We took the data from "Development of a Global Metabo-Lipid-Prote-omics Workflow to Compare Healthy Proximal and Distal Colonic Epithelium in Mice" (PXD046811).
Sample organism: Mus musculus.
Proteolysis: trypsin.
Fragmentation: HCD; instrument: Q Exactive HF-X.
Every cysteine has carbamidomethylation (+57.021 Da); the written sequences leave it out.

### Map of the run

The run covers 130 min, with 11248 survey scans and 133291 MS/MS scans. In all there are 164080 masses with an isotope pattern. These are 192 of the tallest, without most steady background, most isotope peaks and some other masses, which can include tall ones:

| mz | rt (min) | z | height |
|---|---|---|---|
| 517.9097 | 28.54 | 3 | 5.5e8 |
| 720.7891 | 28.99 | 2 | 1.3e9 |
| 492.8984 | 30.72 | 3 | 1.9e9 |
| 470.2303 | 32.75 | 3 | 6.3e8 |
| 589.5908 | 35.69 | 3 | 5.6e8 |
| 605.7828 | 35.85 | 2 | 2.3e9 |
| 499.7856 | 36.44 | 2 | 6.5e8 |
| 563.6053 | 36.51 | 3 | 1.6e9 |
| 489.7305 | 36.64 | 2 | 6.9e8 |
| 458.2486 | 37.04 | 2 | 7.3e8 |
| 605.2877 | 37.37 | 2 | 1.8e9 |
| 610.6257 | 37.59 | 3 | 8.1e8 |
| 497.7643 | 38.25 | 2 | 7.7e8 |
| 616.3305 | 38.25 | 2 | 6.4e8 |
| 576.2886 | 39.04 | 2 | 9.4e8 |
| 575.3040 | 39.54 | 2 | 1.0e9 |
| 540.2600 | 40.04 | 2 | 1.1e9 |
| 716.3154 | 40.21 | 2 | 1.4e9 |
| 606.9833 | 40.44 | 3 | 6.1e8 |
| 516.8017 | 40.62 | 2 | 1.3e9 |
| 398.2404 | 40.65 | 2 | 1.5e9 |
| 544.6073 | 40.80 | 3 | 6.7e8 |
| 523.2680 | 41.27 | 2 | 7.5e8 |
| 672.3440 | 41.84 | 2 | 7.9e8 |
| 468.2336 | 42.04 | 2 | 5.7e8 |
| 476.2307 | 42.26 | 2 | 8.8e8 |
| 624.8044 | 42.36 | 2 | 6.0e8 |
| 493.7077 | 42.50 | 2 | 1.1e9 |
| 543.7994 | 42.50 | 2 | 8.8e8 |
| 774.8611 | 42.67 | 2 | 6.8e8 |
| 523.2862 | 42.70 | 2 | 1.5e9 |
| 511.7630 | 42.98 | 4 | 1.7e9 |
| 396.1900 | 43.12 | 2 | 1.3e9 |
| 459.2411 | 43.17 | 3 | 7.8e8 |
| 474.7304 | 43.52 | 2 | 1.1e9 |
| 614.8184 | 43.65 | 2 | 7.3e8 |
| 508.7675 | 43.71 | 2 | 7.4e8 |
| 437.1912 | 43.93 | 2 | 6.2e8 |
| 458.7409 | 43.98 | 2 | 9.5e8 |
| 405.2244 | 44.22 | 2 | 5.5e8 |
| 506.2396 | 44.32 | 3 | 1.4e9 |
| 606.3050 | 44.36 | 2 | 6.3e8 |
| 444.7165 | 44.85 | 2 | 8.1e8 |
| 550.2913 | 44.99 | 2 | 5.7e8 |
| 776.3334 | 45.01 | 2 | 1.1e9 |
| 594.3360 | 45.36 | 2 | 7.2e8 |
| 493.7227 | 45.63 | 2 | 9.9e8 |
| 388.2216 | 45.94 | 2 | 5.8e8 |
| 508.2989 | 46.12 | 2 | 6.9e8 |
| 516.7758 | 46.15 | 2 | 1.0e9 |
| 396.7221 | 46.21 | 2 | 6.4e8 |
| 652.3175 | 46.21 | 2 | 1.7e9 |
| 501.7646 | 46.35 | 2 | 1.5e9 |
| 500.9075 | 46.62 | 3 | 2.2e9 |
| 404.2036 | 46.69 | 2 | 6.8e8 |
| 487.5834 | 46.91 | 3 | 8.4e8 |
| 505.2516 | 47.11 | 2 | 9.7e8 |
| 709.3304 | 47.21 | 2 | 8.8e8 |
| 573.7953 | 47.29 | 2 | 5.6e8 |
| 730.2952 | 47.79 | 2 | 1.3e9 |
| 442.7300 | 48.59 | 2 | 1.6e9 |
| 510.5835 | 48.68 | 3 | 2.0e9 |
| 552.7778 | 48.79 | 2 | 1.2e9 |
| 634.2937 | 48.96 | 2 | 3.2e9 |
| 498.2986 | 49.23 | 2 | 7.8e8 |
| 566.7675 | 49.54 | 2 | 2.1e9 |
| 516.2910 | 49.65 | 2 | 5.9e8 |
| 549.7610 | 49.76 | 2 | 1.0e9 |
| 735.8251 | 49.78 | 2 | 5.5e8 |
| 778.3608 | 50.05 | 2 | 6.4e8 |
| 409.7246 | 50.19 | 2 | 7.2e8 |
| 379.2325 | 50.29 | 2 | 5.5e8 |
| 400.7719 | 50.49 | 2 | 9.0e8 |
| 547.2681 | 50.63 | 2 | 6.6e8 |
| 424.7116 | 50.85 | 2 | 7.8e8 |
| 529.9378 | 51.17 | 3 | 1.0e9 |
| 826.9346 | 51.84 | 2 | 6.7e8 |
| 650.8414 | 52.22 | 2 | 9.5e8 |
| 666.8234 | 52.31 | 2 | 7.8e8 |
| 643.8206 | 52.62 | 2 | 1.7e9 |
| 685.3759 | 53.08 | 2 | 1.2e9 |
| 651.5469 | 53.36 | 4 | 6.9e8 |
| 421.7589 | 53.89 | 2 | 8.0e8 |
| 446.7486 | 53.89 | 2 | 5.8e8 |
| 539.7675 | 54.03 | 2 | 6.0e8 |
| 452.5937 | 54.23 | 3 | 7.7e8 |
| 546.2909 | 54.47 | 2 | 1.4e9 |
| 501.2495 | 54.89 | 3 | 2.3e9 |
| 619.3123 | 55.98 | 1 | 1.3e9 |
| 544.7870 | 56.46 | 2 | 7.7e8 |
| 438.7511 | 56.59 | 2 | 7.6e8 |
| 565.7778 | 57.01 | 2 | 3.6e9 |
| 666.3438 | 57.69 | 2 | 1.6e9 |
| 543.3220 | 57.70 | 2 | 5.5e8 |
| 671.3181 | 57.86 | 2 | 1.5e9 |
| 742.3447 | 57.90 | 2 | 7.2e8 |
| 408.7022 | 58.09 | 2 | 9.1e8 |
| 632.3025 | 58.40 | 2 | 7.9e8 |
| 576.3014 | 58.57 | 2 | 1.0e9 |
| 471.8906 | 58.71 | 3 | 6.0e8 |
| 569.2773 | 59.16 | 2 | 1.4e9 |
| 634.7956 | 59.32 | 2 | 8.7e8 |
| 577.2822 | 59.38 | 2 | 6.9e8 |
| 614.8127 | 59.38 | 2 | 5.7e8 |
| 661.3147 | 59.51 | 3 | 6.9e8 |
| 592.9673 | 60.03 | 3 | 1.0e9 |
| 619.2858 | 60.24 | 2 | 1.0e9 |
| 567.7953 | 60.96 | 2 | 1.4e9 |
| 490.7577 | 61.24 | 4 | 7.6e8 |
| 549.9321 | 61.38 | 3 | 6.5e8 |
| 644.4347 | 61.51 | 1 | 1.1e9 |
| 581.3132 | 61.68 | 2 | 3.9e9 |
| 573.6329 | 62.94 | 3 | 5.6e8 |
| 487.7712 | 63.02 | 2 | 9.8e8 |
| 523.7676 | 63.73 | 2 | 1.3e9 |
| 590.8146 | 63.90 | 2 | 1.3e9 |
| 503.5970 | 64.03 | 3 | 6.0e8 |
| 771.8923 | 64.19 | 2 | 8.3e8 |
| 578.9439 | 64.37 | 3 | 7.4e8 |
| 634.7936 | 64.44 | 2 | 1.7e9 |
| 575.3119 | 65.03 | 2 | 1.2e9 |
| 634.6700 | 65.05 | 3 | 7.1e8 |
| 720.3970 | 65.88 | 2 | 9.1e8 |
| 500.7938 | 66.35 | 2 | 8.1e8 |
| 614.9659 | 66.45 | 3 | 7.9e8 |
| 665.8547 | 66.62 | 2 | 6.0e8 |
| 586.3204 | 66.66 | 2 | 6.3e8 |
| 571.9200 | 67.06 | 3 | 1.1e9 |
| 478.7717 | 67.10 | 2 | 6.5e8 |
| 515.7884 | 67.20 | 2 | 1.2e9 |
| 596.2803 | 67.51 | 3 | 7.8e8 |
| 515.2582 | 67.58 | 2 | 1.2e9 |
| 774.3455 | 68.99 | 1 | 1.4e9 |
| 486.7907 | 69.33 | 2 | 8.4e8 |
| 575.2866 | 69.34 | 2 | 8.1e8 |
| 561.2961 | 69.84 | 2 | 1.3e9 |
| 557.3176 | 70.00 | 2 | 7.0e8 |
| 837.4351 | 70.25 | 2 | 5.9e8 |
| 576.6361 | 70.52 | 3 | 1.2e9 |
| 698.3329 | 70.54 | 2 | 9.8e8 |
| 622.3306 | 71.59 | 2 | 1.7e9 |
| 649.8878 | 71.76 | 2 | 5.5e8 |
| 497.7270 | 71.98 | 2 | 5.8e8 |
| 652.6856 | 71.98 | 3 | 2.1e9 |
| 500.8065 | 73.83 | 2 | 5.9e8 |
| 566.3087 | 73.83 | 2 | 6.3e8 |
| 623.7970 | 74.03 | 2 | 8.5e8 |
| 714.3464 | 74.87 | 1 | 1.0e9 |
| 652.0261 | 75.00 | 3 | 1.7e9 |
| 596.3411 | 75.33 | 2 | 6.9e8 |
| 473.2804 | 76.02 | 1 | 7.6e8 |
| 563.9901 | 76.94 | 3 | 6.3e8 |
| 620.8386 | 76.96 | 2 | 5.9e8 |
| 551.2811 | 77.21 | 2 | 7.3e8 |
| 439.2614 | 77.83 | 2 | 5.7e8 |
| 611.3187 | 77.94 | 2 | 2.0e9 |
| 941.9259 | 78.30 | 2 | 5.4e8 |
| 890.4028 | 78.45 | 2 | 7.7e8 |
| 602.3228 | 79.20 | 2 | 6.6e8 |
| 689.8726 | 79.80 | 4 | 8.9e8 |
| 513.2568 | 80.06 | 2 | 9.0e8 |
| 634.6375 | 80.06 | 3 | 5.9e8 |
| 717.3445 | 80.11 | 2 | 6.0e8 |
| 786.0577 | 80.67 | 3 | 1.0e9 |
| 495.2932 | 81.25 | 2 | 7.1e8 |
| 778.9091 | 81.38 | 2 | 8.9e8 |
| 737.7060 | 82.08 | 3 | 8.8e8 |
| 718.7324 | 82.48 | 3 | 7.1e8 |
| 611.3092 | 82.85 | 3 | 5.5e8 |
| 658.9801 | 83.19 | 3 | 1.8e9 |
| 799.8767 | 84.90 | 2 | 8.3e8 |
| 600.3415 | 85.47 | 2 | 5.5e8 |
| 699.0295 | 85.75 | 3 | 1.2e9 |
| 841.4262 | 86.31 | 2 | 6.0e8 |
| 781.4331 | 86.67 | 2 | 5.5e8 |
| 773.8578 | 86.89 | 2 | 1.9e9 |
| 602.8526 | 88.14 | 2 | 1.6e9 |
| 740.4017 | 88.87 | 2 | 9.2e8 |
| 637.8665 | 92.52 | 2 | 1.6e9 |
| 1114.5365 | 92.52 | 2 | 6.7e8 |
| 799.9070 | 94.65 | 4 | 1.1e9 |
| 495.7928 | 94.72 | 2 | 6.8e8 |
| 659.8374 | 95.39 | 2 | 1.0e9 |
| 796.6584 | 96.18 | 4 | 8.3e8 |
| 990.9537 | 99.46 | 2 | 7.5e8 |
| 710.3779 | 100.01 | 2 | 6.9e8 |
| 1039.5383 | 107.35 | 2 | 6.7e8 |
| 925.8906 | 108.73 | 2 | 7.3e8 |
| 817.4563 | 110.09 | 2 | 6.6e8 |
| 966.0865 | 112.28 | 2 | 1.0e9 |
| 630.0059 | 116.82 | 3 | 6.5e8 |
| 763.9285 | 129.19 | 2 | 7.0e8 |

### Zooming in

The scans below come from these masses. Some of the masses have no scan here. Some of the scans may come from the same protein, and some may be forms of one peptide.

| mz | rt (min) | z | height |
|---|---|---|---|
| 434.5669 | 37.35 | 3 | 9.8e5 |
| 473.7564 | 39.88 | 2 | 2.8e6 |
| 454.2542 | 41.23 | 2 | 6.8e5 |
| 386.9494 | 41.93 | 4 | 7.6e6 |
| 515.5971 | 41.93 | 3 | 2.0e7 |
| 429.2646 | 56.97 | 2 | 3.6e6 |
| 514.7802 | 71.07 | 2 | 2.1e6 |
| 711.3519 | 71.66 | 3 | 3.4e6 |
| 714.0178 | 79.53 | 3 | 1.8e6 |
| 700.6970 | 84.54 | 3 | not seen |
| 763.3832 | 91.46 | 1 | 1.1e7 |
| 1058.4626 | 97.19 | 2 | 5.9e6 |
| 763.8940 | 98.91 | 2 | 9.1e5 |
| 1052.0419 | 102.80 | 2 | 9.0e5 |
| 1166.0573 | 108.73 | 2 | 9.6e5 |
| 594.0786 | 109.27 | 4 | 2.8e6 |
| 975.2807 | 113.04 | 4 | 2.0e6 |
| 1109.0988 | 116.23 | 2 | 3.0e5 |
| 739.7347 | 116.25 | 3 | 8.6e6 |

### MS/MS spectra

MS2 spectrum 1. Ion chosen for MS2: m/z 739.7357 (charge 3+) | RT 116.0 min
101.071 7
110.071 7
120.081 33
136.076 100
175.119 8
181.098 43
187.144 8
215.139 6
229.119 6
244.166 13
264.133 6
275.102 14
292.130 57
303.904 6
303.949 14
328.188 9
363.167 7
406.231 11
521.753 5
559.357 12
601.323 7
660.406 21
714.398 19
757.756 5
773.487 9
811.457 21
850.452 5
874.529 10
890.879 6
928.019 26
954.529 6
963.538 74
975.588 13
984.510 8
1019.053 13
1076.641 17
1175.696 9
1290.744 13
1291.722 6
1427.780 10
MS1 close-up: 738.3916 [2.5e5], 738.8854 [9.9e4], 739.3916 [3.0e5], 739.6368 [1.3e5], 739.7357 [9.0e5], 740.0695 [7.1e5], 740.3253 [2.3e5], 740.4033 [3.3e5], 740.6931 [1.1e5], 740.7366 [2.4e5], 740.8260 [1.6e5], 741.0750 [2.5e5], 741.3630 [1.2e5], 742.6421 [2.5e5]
Shortlist:
1. YQAGGLTVHDVTTTLTSLLAR (99%)
Fragment annotation: 136.076 (Y immonium), 963.538 (y19 2+), 292.130 (b2), 928.019 (y18 2+), 660.406 (y6), 714.398 (y13 2+), 1076.641 (y10), 275.102 (b2-NH3), 1290.744 (y12), 1019.053 (y20-NH3 2+), 975.588 (y9), 559.357 (y5), 1427.780 (y13), 874.529 (y8), 773.487 (y7), 1175.696 (y11), 175.119 (y1), 187.144 (internal-LT-CO), 363.167 (b3), 101.071 (Q immonium), 110.071 (H immonium), 954.529 (y19-H2O 2+), 264.133 (a2), 215.139 (internal-LT), 521.753 (b10 2+)

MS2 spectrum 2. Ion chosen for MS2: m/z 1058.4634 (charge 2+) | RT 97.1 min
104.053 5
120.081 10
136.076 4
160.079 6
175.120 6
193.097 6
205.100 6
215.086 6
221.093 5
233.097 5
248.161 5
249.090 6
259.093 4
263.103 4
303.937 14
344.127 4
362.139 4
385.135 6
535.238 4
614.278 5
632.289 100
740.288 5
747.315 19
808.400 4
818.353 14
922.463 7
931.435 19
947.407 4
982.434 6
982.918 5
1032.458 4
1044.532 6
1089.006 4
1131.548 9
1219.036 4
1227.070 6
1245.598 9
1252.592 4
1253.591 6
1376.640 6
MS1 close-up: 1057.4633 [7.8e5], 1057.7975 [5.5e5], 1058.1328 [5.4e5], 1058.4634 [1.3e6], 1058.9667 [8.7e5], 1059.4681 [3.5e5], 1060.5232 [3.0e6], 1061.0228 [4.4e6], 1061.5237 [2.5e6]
Shortlist:
1. GYFDQEMNSILADPGDDTK (99%)
Fragment annotation: 632.289 (y6), 931.435 (y9), 747.315 (y7), 818.353 (y8), 120.081 (F immonium), 1245.598 (y12), 1131.548 (y11), 1044.532 (y10), 193.097 (a2), 385.135 (internal-DPGD), 1376.640 (y13), 740.288 (b6), 614.278 (y6-H2O), 248.161 (y2), 221.093 (b2), 104.053 (M immonium), 263.103 (internal-FD), 535.238 (y5), 136.076 (Y immonium)

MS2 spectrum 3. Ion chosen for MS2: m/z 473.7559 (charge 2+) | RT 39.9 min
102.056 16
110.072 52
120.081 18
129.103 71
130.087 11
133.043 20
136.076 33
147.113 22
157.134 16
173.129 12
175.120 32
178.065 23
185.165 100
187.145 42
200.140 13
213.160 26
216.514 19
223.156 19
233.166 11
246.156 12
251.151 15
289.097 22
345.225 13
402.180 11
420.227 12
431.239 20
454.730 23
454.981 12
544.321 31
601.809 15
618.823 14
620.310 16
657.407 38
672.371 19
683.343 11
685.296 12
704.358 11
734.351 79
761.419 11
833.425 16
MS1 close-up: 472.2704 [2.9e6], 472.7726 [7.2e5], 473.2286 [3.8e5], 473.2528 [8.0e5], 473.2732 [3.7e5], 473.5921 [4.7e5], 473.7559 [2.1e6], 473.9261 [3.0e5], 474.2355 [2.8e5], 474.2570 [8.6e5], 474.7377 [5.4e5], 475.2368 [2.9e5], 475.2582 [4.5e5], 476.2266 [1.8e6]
Shortlist:
1. LVNAEMAAK (99%)
Fragment annotation: 185.165 (a2), 734.351 (y7), 129.103 (y1-H2O), 213.160 (b2), 147.113 (y1), 833.425 (y8), 102.056 (E immonium), 620.310 (y6), 200.140 (y2-H2O), 420.227 (y4), 130.087 (y1-NH3)

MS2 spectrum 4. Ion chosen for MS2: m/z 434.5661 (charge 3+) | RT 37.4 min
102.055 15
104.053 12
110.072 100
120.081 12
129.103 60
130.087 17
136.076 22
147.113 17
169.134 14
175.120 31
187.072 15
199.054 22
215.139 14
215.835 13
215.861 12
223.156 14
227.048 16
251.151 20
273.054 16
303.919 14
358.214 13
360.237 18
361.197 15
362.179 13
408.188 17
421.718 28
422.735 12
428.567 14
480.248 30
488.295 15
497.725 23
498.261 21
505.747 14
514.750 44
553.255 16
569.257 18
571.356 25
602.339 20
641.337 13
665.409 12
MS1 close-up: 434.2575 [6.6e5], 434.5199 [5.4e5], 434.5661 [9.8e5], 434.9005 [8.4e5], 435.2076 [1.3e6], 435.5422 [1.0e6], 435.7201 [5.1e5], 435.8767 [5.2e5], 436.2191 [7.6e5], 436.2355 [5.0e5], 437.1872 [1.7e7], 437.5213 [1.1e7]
Shortlist:
1. QTLDELNQGKR (99%)
Fragment annotation: 175.120 (y1), 480.248 (y8 2+), 602.339 (y5), 569.257 (b5-H2O), 360.237 (y3), 102.055 (E immonium), 488.295 (y4), 428.567 (prec-H2O 3+), 358.214 (y6 2+), 422.735 (y7 2+)

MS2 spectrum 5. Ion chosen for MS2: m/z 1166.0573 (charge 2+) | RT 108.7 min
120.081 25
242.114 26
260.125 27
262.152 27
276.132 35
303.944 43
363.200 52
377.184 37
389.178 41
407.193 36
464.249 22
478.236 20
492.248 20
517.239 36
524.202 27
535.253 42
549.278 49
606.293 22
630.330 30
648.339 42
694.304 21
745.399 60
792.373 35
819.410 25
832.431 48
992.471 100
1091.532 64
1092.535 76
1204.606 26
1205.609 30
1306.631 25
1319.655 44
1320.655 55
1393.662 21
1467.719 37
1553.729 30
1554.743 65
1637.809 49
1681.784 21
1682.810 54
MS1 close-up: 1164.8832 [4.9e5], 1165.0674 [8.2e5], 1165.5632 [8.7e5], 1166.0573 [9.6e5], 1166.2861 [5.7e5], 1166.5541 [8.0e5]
Shortlist:
1. AVTGYSDPFSGGSLSLWQAMEK (90%)
Fragment annotation: 992.471 (y8), 1637.809 (y15), 389.178 (y3-H2O), 407.193 (y3), 792.373 (y6), 819.410 (y15 2+), 1306.631 (y12), 120.081 (F immonium), 606.293 (y5), 464.249 (a5), 694.304 (b7), 1393.662 (y13), 478.236 (y4), 492.248 (b5)
Another precursor seems to contribute: SATFQIQSFDIVCSPVWTSR [z=2] - 260.125 (b3), 262.152 (y2), 363.200 (y3), 535.253 (b5), 549.278 (y4), 648.339 (b6), 745.399 (y6), 832.431 (y7), 1091.532 (y9), 1681.784 (b15)

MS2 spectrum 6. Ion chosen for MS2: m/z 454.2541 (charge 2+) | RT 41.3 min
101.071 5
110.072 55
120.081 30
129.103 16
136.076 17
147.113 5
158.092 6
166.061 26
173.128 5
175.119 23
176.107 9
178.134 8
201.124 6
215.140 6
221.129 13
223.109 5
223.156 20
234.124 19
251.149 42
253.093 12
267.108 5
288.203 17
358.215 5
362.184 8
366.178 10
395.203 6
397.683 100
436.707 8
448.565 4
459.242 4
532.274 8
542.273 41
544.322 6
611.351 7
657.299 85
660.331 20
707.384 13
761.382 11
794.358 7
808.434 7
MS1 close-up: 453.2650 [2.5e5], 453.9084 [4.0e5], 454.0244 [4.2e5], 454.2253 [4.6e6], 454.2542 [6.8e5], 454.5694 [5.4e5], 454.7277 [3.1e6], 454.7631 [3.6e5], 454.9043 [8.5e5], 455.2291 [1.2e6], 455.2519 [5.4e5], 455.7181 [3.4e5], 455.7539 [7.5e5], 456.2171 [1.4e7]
Shortlist:
1. VTYQQLR (90%)
Fragment annotation: 175.119 (y1), 288.203 (y2), 136.076 (Y immonium), 707.384 (y5), 808.434 (y6), 158.092 (y1-NH3), 544.322 (y4), 201.124 (b2), 173.128 (a2), 101.071 (Q immonium)
Another precursor seems to contribute: LHDFGYR [z=2] - 251.149 (b2), 366.178 (b3), 395.203 (y3), 542.273 (y4), 657.299 (y5), 794.358 (y6)

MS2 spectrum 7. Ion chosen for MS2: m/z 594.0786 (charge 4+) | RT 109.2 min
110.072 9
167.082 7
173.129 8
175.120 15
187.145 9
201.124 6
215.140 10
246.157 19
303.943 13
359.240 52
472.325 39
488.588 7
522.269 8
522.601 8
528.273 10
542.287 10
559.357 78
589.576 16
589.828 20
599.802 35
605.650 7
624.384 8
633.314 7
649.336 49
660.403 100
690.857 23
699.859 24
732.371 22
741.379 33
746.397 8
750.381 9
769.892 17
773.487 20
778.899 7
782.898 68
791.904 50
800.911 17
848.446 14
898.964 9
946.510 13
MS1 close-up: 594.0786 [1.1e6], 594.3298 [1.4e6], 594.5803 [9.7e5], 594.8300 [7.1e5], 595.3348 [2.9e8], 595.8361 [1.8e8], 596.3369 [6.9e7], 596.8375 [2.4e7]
Relative to scan 1, this peptide measures about 156.10 Da heavier. The peaks in common include that scan's y1, y5, y6 and y7. Shifted by that mass, divided by the ion's charge: that scan's b10 2+ to 599.802 (b11 2+ here).
Shortlist:
1. RYQAGGLTVHDVTTTLTSLLAR (99%)
Fragment annotation: 660.403 (y6), 559.357 (y5), 359.240 (y3), 791.904 (b15-H2O 2+), 649.336 (b12 2+), 472.325 (y4), 599.802 (b11 2+), 741.379 (b14-H2O 2+), 699.859 (b13 2+), 690.857 (b13-H2O 2+), 589.828 (prec-NH3 4+), 773.487 (y7), 246.157 (y2), 800.911 (b15 2+), 589.576 (prec-H2O 4+), 175.120 (y1), 848.446 (b16-H2O 2+), 946.510 (b9), 542.287 (b10 2+), 215.140 (internal-LT), 110.072 (H immonium), 750.381 (b14 2+), 187.145 (internal-LT-CO), 898.964 (b17-H2O 2+), 746.397 (b7), 173.129 (internal-TV-CO), 605.650 (b17 3+), 633.314 (b6), 201.124 (internal-TV)

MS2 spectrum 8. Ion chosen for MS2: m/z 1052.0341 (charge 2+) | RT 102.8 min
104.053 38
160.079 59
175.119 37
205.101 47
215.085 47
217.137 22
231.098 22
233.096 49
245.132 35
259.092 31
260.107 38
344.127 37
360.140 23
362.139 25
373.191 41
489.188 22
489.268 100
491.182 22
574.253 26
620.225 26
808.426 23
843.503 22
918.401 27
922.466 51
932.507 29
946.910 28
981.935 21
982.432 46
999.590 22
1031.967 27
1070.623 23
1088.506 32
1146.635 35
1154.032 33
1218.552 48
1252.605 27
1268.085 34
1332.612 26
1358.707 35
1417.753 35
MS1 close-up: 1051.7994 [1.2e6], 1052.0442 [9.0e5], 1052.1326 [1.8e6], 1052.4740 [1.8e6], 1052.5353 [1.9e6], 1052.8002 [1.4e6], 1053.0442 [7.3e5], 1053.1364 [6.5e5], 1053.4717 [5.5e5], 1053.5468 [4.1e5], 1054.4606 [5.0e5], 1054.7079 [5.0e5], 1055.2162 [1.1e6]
Shortlist:
1. VCLWGTGCVAGVLLQPSGTK (90%)
Fragment annotation: 489.268 (y5), 373.191 (b3), 260.107 (b2), 1070.623 (y11), 999.590 (y10), 843.503 (y8)
Another precursor seems to contribute: MTEEEVEMLVAGHEDSNGCINYEELVR [z=3] - 175.119 (y1), 233.096 (b2), 362.139 (b3), 491.182 (b4), 620.225 (b5), 808.426 (y6), 922.466 (y7), 1252.605 (y10)

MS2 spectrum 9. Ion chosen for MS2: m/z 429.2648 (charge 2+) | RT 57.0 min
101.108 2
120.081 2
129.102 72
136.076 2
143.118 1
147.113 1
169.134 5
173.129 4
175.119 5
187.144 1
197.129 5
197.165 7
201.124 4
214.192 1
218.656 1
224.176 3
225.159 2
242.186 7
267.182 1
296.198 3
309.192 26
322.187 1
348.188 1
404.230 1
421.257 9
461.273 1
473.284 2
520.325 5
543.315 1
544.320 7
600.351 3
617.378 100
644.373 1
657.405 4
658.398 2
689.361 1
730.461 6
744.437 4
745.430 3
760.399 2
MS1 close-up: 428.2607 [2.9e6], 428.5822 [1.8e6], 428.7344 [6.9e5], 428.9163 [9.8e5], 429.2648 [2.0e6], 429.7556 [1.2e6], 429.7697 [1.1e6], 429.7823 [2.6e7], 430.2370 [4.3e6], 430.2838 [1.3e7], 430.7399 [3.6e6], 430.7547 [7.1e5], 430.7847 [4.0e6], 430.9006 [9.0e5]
Shortlist:
1. LSIAQAVR (90%)
Fragment annotation: 544.320 (y5), 175.119 (y1), 744.437 (y7), 173.129 (a2), 201.124 (b2), 657.405 (y6), 296.198 (b3-H2O), 473.284 (y4)

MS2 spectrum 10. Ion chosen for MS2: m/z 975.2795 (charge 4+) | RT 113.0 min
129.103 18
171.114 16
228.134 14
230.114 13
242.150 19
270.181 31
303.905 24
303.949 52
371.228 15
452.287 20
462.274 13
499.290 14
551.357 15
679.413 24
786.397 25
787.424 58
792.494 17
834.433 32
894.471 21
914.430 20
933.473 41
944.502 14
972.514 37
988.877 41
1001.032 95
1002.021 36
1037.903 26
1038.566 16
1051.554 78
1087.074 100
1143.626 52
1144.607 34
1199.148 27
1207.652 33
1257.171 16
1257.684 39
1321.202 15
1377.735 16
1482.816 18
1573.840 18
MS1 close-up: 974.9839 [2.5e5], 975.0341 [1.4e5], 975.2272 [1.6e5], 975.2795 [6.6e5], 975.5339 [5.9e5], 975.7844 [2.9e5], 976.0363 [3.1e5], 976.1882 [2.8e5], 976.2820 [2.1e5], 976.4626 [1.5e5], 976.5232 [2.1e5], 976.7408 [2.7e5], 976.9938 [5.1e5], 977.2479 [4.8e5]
Shortlist:
1. GLVTQSEAFPLLQVQLATGGVVDPVHGVHLPQEVAYK picked at isotope +1 (99%)
Fragment annotation: 1087.074 (y21 2+), 1001.032 (y19 2+), 1051.554 (y20 2+), 787.424 (y14 2+), 1143.626 (b11), 933.473 (b9), 988.877 (y28 3+), 972.514 (y18 2+), 1207.652 (y23 2+), 834.433 (y7), 270.181 (b3), 1199.148 (y23-NH3 2+), 1037.903 (y29 3+), 786.397 (b8), 679.413 (internal-PLLQVQ), 894.471 (y16 2+), 452.287 (internal-PLLQ), 242.150 (internal-LQ), 1482.816 (y28 2+), 1573.840 (y14), 129.103 (y1-H2O), 1257.171 (y24 2+), 1377.735 (y12), 171.114 (b2), 371.228 (b4), 551.357 (internal-PLLQV), 1321.202 (y25 2+), 499.290 (b5), 228.134 (internal-QV), 230.114 (internal-TQ)

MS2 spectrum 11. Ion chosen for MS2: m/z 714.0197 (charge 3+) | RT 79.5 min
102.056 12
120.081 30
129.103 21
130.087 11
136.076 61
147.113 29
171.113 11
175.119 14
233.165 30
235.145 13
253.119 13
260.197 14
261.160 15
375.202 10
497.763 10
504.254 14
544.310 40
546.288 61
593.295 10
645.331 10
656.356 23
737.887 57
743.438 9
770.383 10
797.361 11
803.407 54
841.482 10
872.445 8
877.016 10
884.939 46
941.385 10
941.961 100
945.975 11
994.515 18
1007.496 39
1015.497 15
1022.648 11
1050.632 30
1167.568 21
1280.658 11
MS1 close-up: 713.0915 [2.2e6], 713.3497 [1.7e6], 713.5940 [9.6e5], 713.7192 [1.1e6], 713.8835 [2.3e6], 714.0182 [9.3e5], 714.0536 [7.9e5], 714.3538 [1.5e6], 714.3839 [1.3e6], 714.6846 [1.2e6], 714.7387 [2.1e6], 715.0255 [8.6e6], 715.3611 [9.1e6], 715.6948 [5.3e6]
Shortlist:
1. GYKDPATGETIPLYQAMER (60%)
Fragment annotation: 136.076 (Y immonium), 1007.496 (y8), 504.254 (y8 2+), 175.119 (y1), 102.056 (E immonium), 797.361 (y6)

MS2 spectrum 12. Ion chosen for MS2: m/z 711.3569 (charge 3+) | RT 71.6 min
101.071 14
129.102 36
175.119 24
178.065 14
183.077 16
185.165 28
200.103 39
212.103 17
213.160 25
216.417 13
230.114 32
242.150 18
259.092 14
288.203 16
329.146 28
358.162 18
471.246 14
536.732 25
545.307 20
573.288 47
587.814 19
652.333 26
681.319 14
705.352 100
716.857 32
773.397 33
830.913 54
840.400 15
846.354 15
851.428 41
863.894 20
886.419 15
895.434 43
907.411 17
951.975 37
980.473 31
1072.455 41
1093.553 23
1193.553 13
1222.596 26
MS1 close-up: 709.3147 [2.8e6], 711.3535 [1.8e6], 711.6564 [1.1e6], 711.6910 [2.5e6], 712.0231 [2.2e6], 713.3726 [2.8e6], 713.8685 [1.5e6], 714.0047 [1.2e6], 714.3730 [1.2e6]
Shortlist:
1. QTLEDLEEGRTTVDQIER (99%)
Fragment annotation: 705.352 (prec-H2O 3+), 830.913 (y14 2+), 895.434 (y15 2+), 951.975 (y16 2+), 773.397 (y13 2+), 716.857 (y12 2+), 230.114 (b2), 652.333 (y11 2+), 175.119 (y1), 545.307 (y4), 587.814 (y10 2+), 242.150 (internal-QI), 358.162 (internal-LED), 212.103 (b2-H2O), 101.071 (a1), 471.246 (internal-LEDL), 259.092 (internal-EE)

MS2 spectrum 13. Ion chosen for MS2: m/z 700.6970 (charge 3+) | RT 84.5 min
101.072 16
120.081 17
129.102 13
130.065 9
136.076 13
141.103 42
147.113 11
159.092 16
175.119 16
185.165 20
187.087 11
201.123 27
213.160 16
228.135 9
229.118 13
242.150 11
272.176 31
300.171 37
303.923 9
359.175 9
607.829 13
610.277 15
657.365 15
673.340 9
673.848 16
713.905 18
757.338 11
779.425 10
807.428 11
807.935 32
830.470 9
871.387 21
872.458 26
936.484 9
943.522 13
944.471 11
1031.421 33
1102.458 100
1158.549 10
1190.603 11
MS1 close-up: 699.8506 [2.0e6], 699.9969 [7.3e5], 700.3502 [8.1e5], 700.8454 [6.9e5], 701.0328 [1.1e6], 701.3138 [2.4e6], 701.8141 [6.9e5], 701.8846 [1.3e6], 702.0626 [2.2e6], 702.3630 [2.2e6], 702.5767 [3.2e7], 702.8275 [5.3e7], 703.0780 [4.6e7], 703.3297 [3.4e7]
Shortlist:
1. DLQEGMLVVSDVGTRPEVR (90%)
Fragment annotation: 807.935 (y15 2+), 201.123 (a2), 872.458 (y16 2+), 713.905 (y13 2+), 175.119 (y1), 101.072 (Q immonium), 657.365 (y12 2+), 229.118 (b2), 607.829 (y11 2+), 779.425 (y14 2+), 936.484 (y17 2+)
Another precursor seems to contribute: LWACNFCFQR [z=2] - 300.171 (b2), 610.277 (y4), 871.387 (y6), 1031.421 (y7), 1102.458 (y8)

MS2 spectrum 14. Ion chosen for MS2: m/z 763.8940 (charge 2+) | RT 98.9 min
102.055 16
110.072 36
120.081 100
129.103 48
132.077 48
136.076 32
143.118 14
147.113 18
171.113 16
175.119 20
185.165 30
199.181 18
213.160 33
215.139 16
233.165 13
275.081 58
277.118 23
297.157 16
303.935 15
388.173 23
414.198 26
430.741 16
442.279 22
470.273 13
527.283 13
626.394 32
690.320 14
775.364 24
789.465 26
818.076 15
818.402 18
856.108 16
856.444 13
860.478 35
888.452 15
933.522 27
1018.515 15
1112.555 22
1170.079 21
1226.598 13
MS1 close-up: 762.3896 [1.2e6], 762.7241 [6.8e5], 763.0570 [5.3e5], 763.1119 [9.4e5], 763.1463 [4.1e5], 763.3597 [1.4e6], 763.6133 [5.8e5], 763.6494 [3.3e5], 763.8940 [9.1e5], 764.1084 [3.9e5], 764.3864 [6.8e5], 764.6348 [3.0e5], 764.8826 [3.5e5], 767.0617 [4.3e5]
Shortlist:
1. LTVEQAFQAGMFGK (45%)
2. TIQYNMTRTRDK (15%)
The fragments do not clearly separate these candidates.
Fragment annotation (top candidate): 120.081 (F immonium), 129.103 (y1-H2O), 147.113 (y1), 102.055 (E immonium), 215.139 (b2)

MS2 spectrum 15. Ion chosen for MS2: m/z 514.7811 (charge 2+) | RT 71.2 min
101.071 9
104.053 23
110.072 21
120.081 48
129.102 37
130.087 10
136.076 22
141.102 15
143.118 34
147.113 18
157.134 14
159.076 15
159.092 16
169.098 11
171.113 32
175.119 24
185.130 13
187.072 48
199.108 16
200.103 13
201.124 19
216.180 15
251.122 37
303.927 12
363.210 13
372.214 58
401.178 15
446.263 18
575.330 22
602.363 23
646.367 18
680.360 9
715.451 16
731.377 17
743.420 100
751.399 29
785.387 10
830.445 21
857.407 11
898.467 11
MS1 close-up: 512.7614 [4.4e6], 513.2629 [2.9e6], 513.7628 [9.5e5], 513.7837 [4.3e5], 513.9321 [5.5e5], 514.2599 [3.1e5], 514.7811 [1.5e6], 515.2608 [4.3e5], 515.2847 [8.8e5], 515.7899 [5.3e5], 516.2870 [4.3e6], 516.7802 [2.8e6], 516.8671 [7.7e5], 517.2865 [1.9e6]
Shortlist:
1. GEVPATWLR (99%)
Fragment annotation: 743.420 (y6), 372.214 (y6 2+), 187.072 (b2), 175.119 (y1), 575.330 (y4), 646.367 (y5), 159.092 (W immonium), 159.076 (a2), 363.210 (y6-H2O 2+)

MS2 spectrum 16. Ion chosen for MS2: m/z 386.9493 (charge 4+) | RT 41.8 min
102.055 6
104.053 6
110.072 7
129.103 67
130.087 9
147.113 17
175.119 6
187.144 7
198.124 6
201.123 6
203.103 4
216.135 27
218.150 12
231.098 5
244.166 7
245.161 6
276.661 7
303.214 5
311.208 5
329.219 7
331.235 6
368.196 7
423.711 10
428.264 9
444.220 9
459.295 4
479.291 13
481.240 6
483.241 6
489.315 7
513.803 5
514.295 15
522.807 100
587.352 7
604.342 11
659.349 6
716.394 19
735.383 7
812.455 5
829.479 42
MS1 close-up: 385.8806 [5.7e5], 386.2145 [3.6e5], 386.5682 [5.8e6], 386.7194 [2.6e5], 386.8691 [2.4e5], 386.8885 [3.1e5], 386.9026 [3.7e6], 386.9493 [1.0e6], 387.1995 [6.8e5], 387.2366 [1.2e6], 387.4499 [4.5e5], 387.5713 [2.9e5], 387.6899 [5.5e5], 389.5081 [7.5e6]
Shortlist:
1. TIHEVTEMDSVKR (99%)
Fragment annotation: 604.342 (y5), 423.711 (y7-H2O 2+), 444.220 (y11 3+), 368.196 (y6 2+), 110.072 (H immonium), 735.383 (y6), 489.315 (y4), 187.144 (a2), 483.241 (y8 2+), 175.119 (y1), 245.161 (y4 2+), 104.053 (M immonium), 102.055 (E immonium), 481.240 (b4), 303.214 (y2)
Another precursor seems to contribute: ISKLEQQLAK [z=3] - 147.113 (y1), 201.123 (b2), 218.150 (y2), 329.219 (b3), 331.235 (y3), 459.295 (y4), 587.352 (y5), 716.394 (y6), 829.479 (y7)

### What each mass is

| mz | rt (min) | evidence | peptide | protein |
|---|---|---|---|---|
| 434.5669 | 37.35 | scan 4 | QTLDELNQGKR | Eppk1 |
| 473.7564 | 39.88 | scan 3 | LVNAEMAAK | Eppk1 |
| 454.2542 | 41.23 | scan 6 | VTYQQLR | Eppk1 |
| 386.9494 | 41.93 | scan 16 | TIHEVTEMDSVKR | Eppk1 |
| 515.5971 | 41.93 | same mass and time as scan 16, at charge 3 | TIHEVTEMDSVKR | Eppk1 |
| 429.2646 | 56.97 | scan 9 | LSIAQAVR | Eppk1 |
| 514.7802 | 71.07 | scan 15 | GEVPATWLR | Eppk1 |
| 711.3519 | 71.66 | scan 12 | QTLEDLEEGRTTVDQIER | Eppk1 |
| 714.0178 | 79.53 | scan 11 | GYKDPATGETIPLYQAMER (uncertain) | Eppk1, if the peptide is right |
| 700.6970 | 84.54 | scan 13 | DLQEGMLVVSDVGTRPEVR | Eppk1 |
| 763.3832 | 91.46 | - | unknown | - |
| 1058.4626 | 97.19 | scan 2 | GYFDQEMNSILADPGDDTK | Eppk1 |
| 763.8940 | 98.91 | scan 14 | LTVEQAFQAGMFGK (only a guess) | Eppk1, if the peptide is right |
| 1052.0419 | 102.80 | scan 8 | VCLWGTGCVAGVLLQPSGTK | Eppk1 |
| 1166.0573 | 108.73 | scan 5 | AVTGYSDPFSGGSLSLWQAMEK | Eppk1 |
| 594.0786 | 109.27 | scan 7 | RYQAGGLTVHDVTTTLTSLLAR | Eppk1 |
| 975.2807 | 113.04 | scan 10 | GLVTQSEAFPLLQVQLATGGVVDPVHGVHLPQEVAYK picked at isotope +1 | Eppk1 |
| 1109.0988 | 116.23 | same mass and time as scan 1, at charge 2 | YQAGGLTVHDVTTTLTSLLAR | Eppk1 |
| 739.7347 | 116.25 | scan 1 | YQAGGLTVHDVTTTLTSLLAR | Eppk1 |

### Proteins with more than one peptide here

- Scans 1, 2, 3, 4, 5, 6, 7, 8, 9, 10, 12, 13, 15 and 16: 14 peptides of Epiplakin (Eppk1, Q8R0W0). These scans cover residues 267-285, 1209-1217, 1248-1275, 1331-1389, 1420-1426, 1550-1560, 1976-1984, 2203-2220, 2483-2503, 2729-2741, 2997-3018 and 6494-6512 of its 6548 residues. Scans 11 and 14 may belong here too.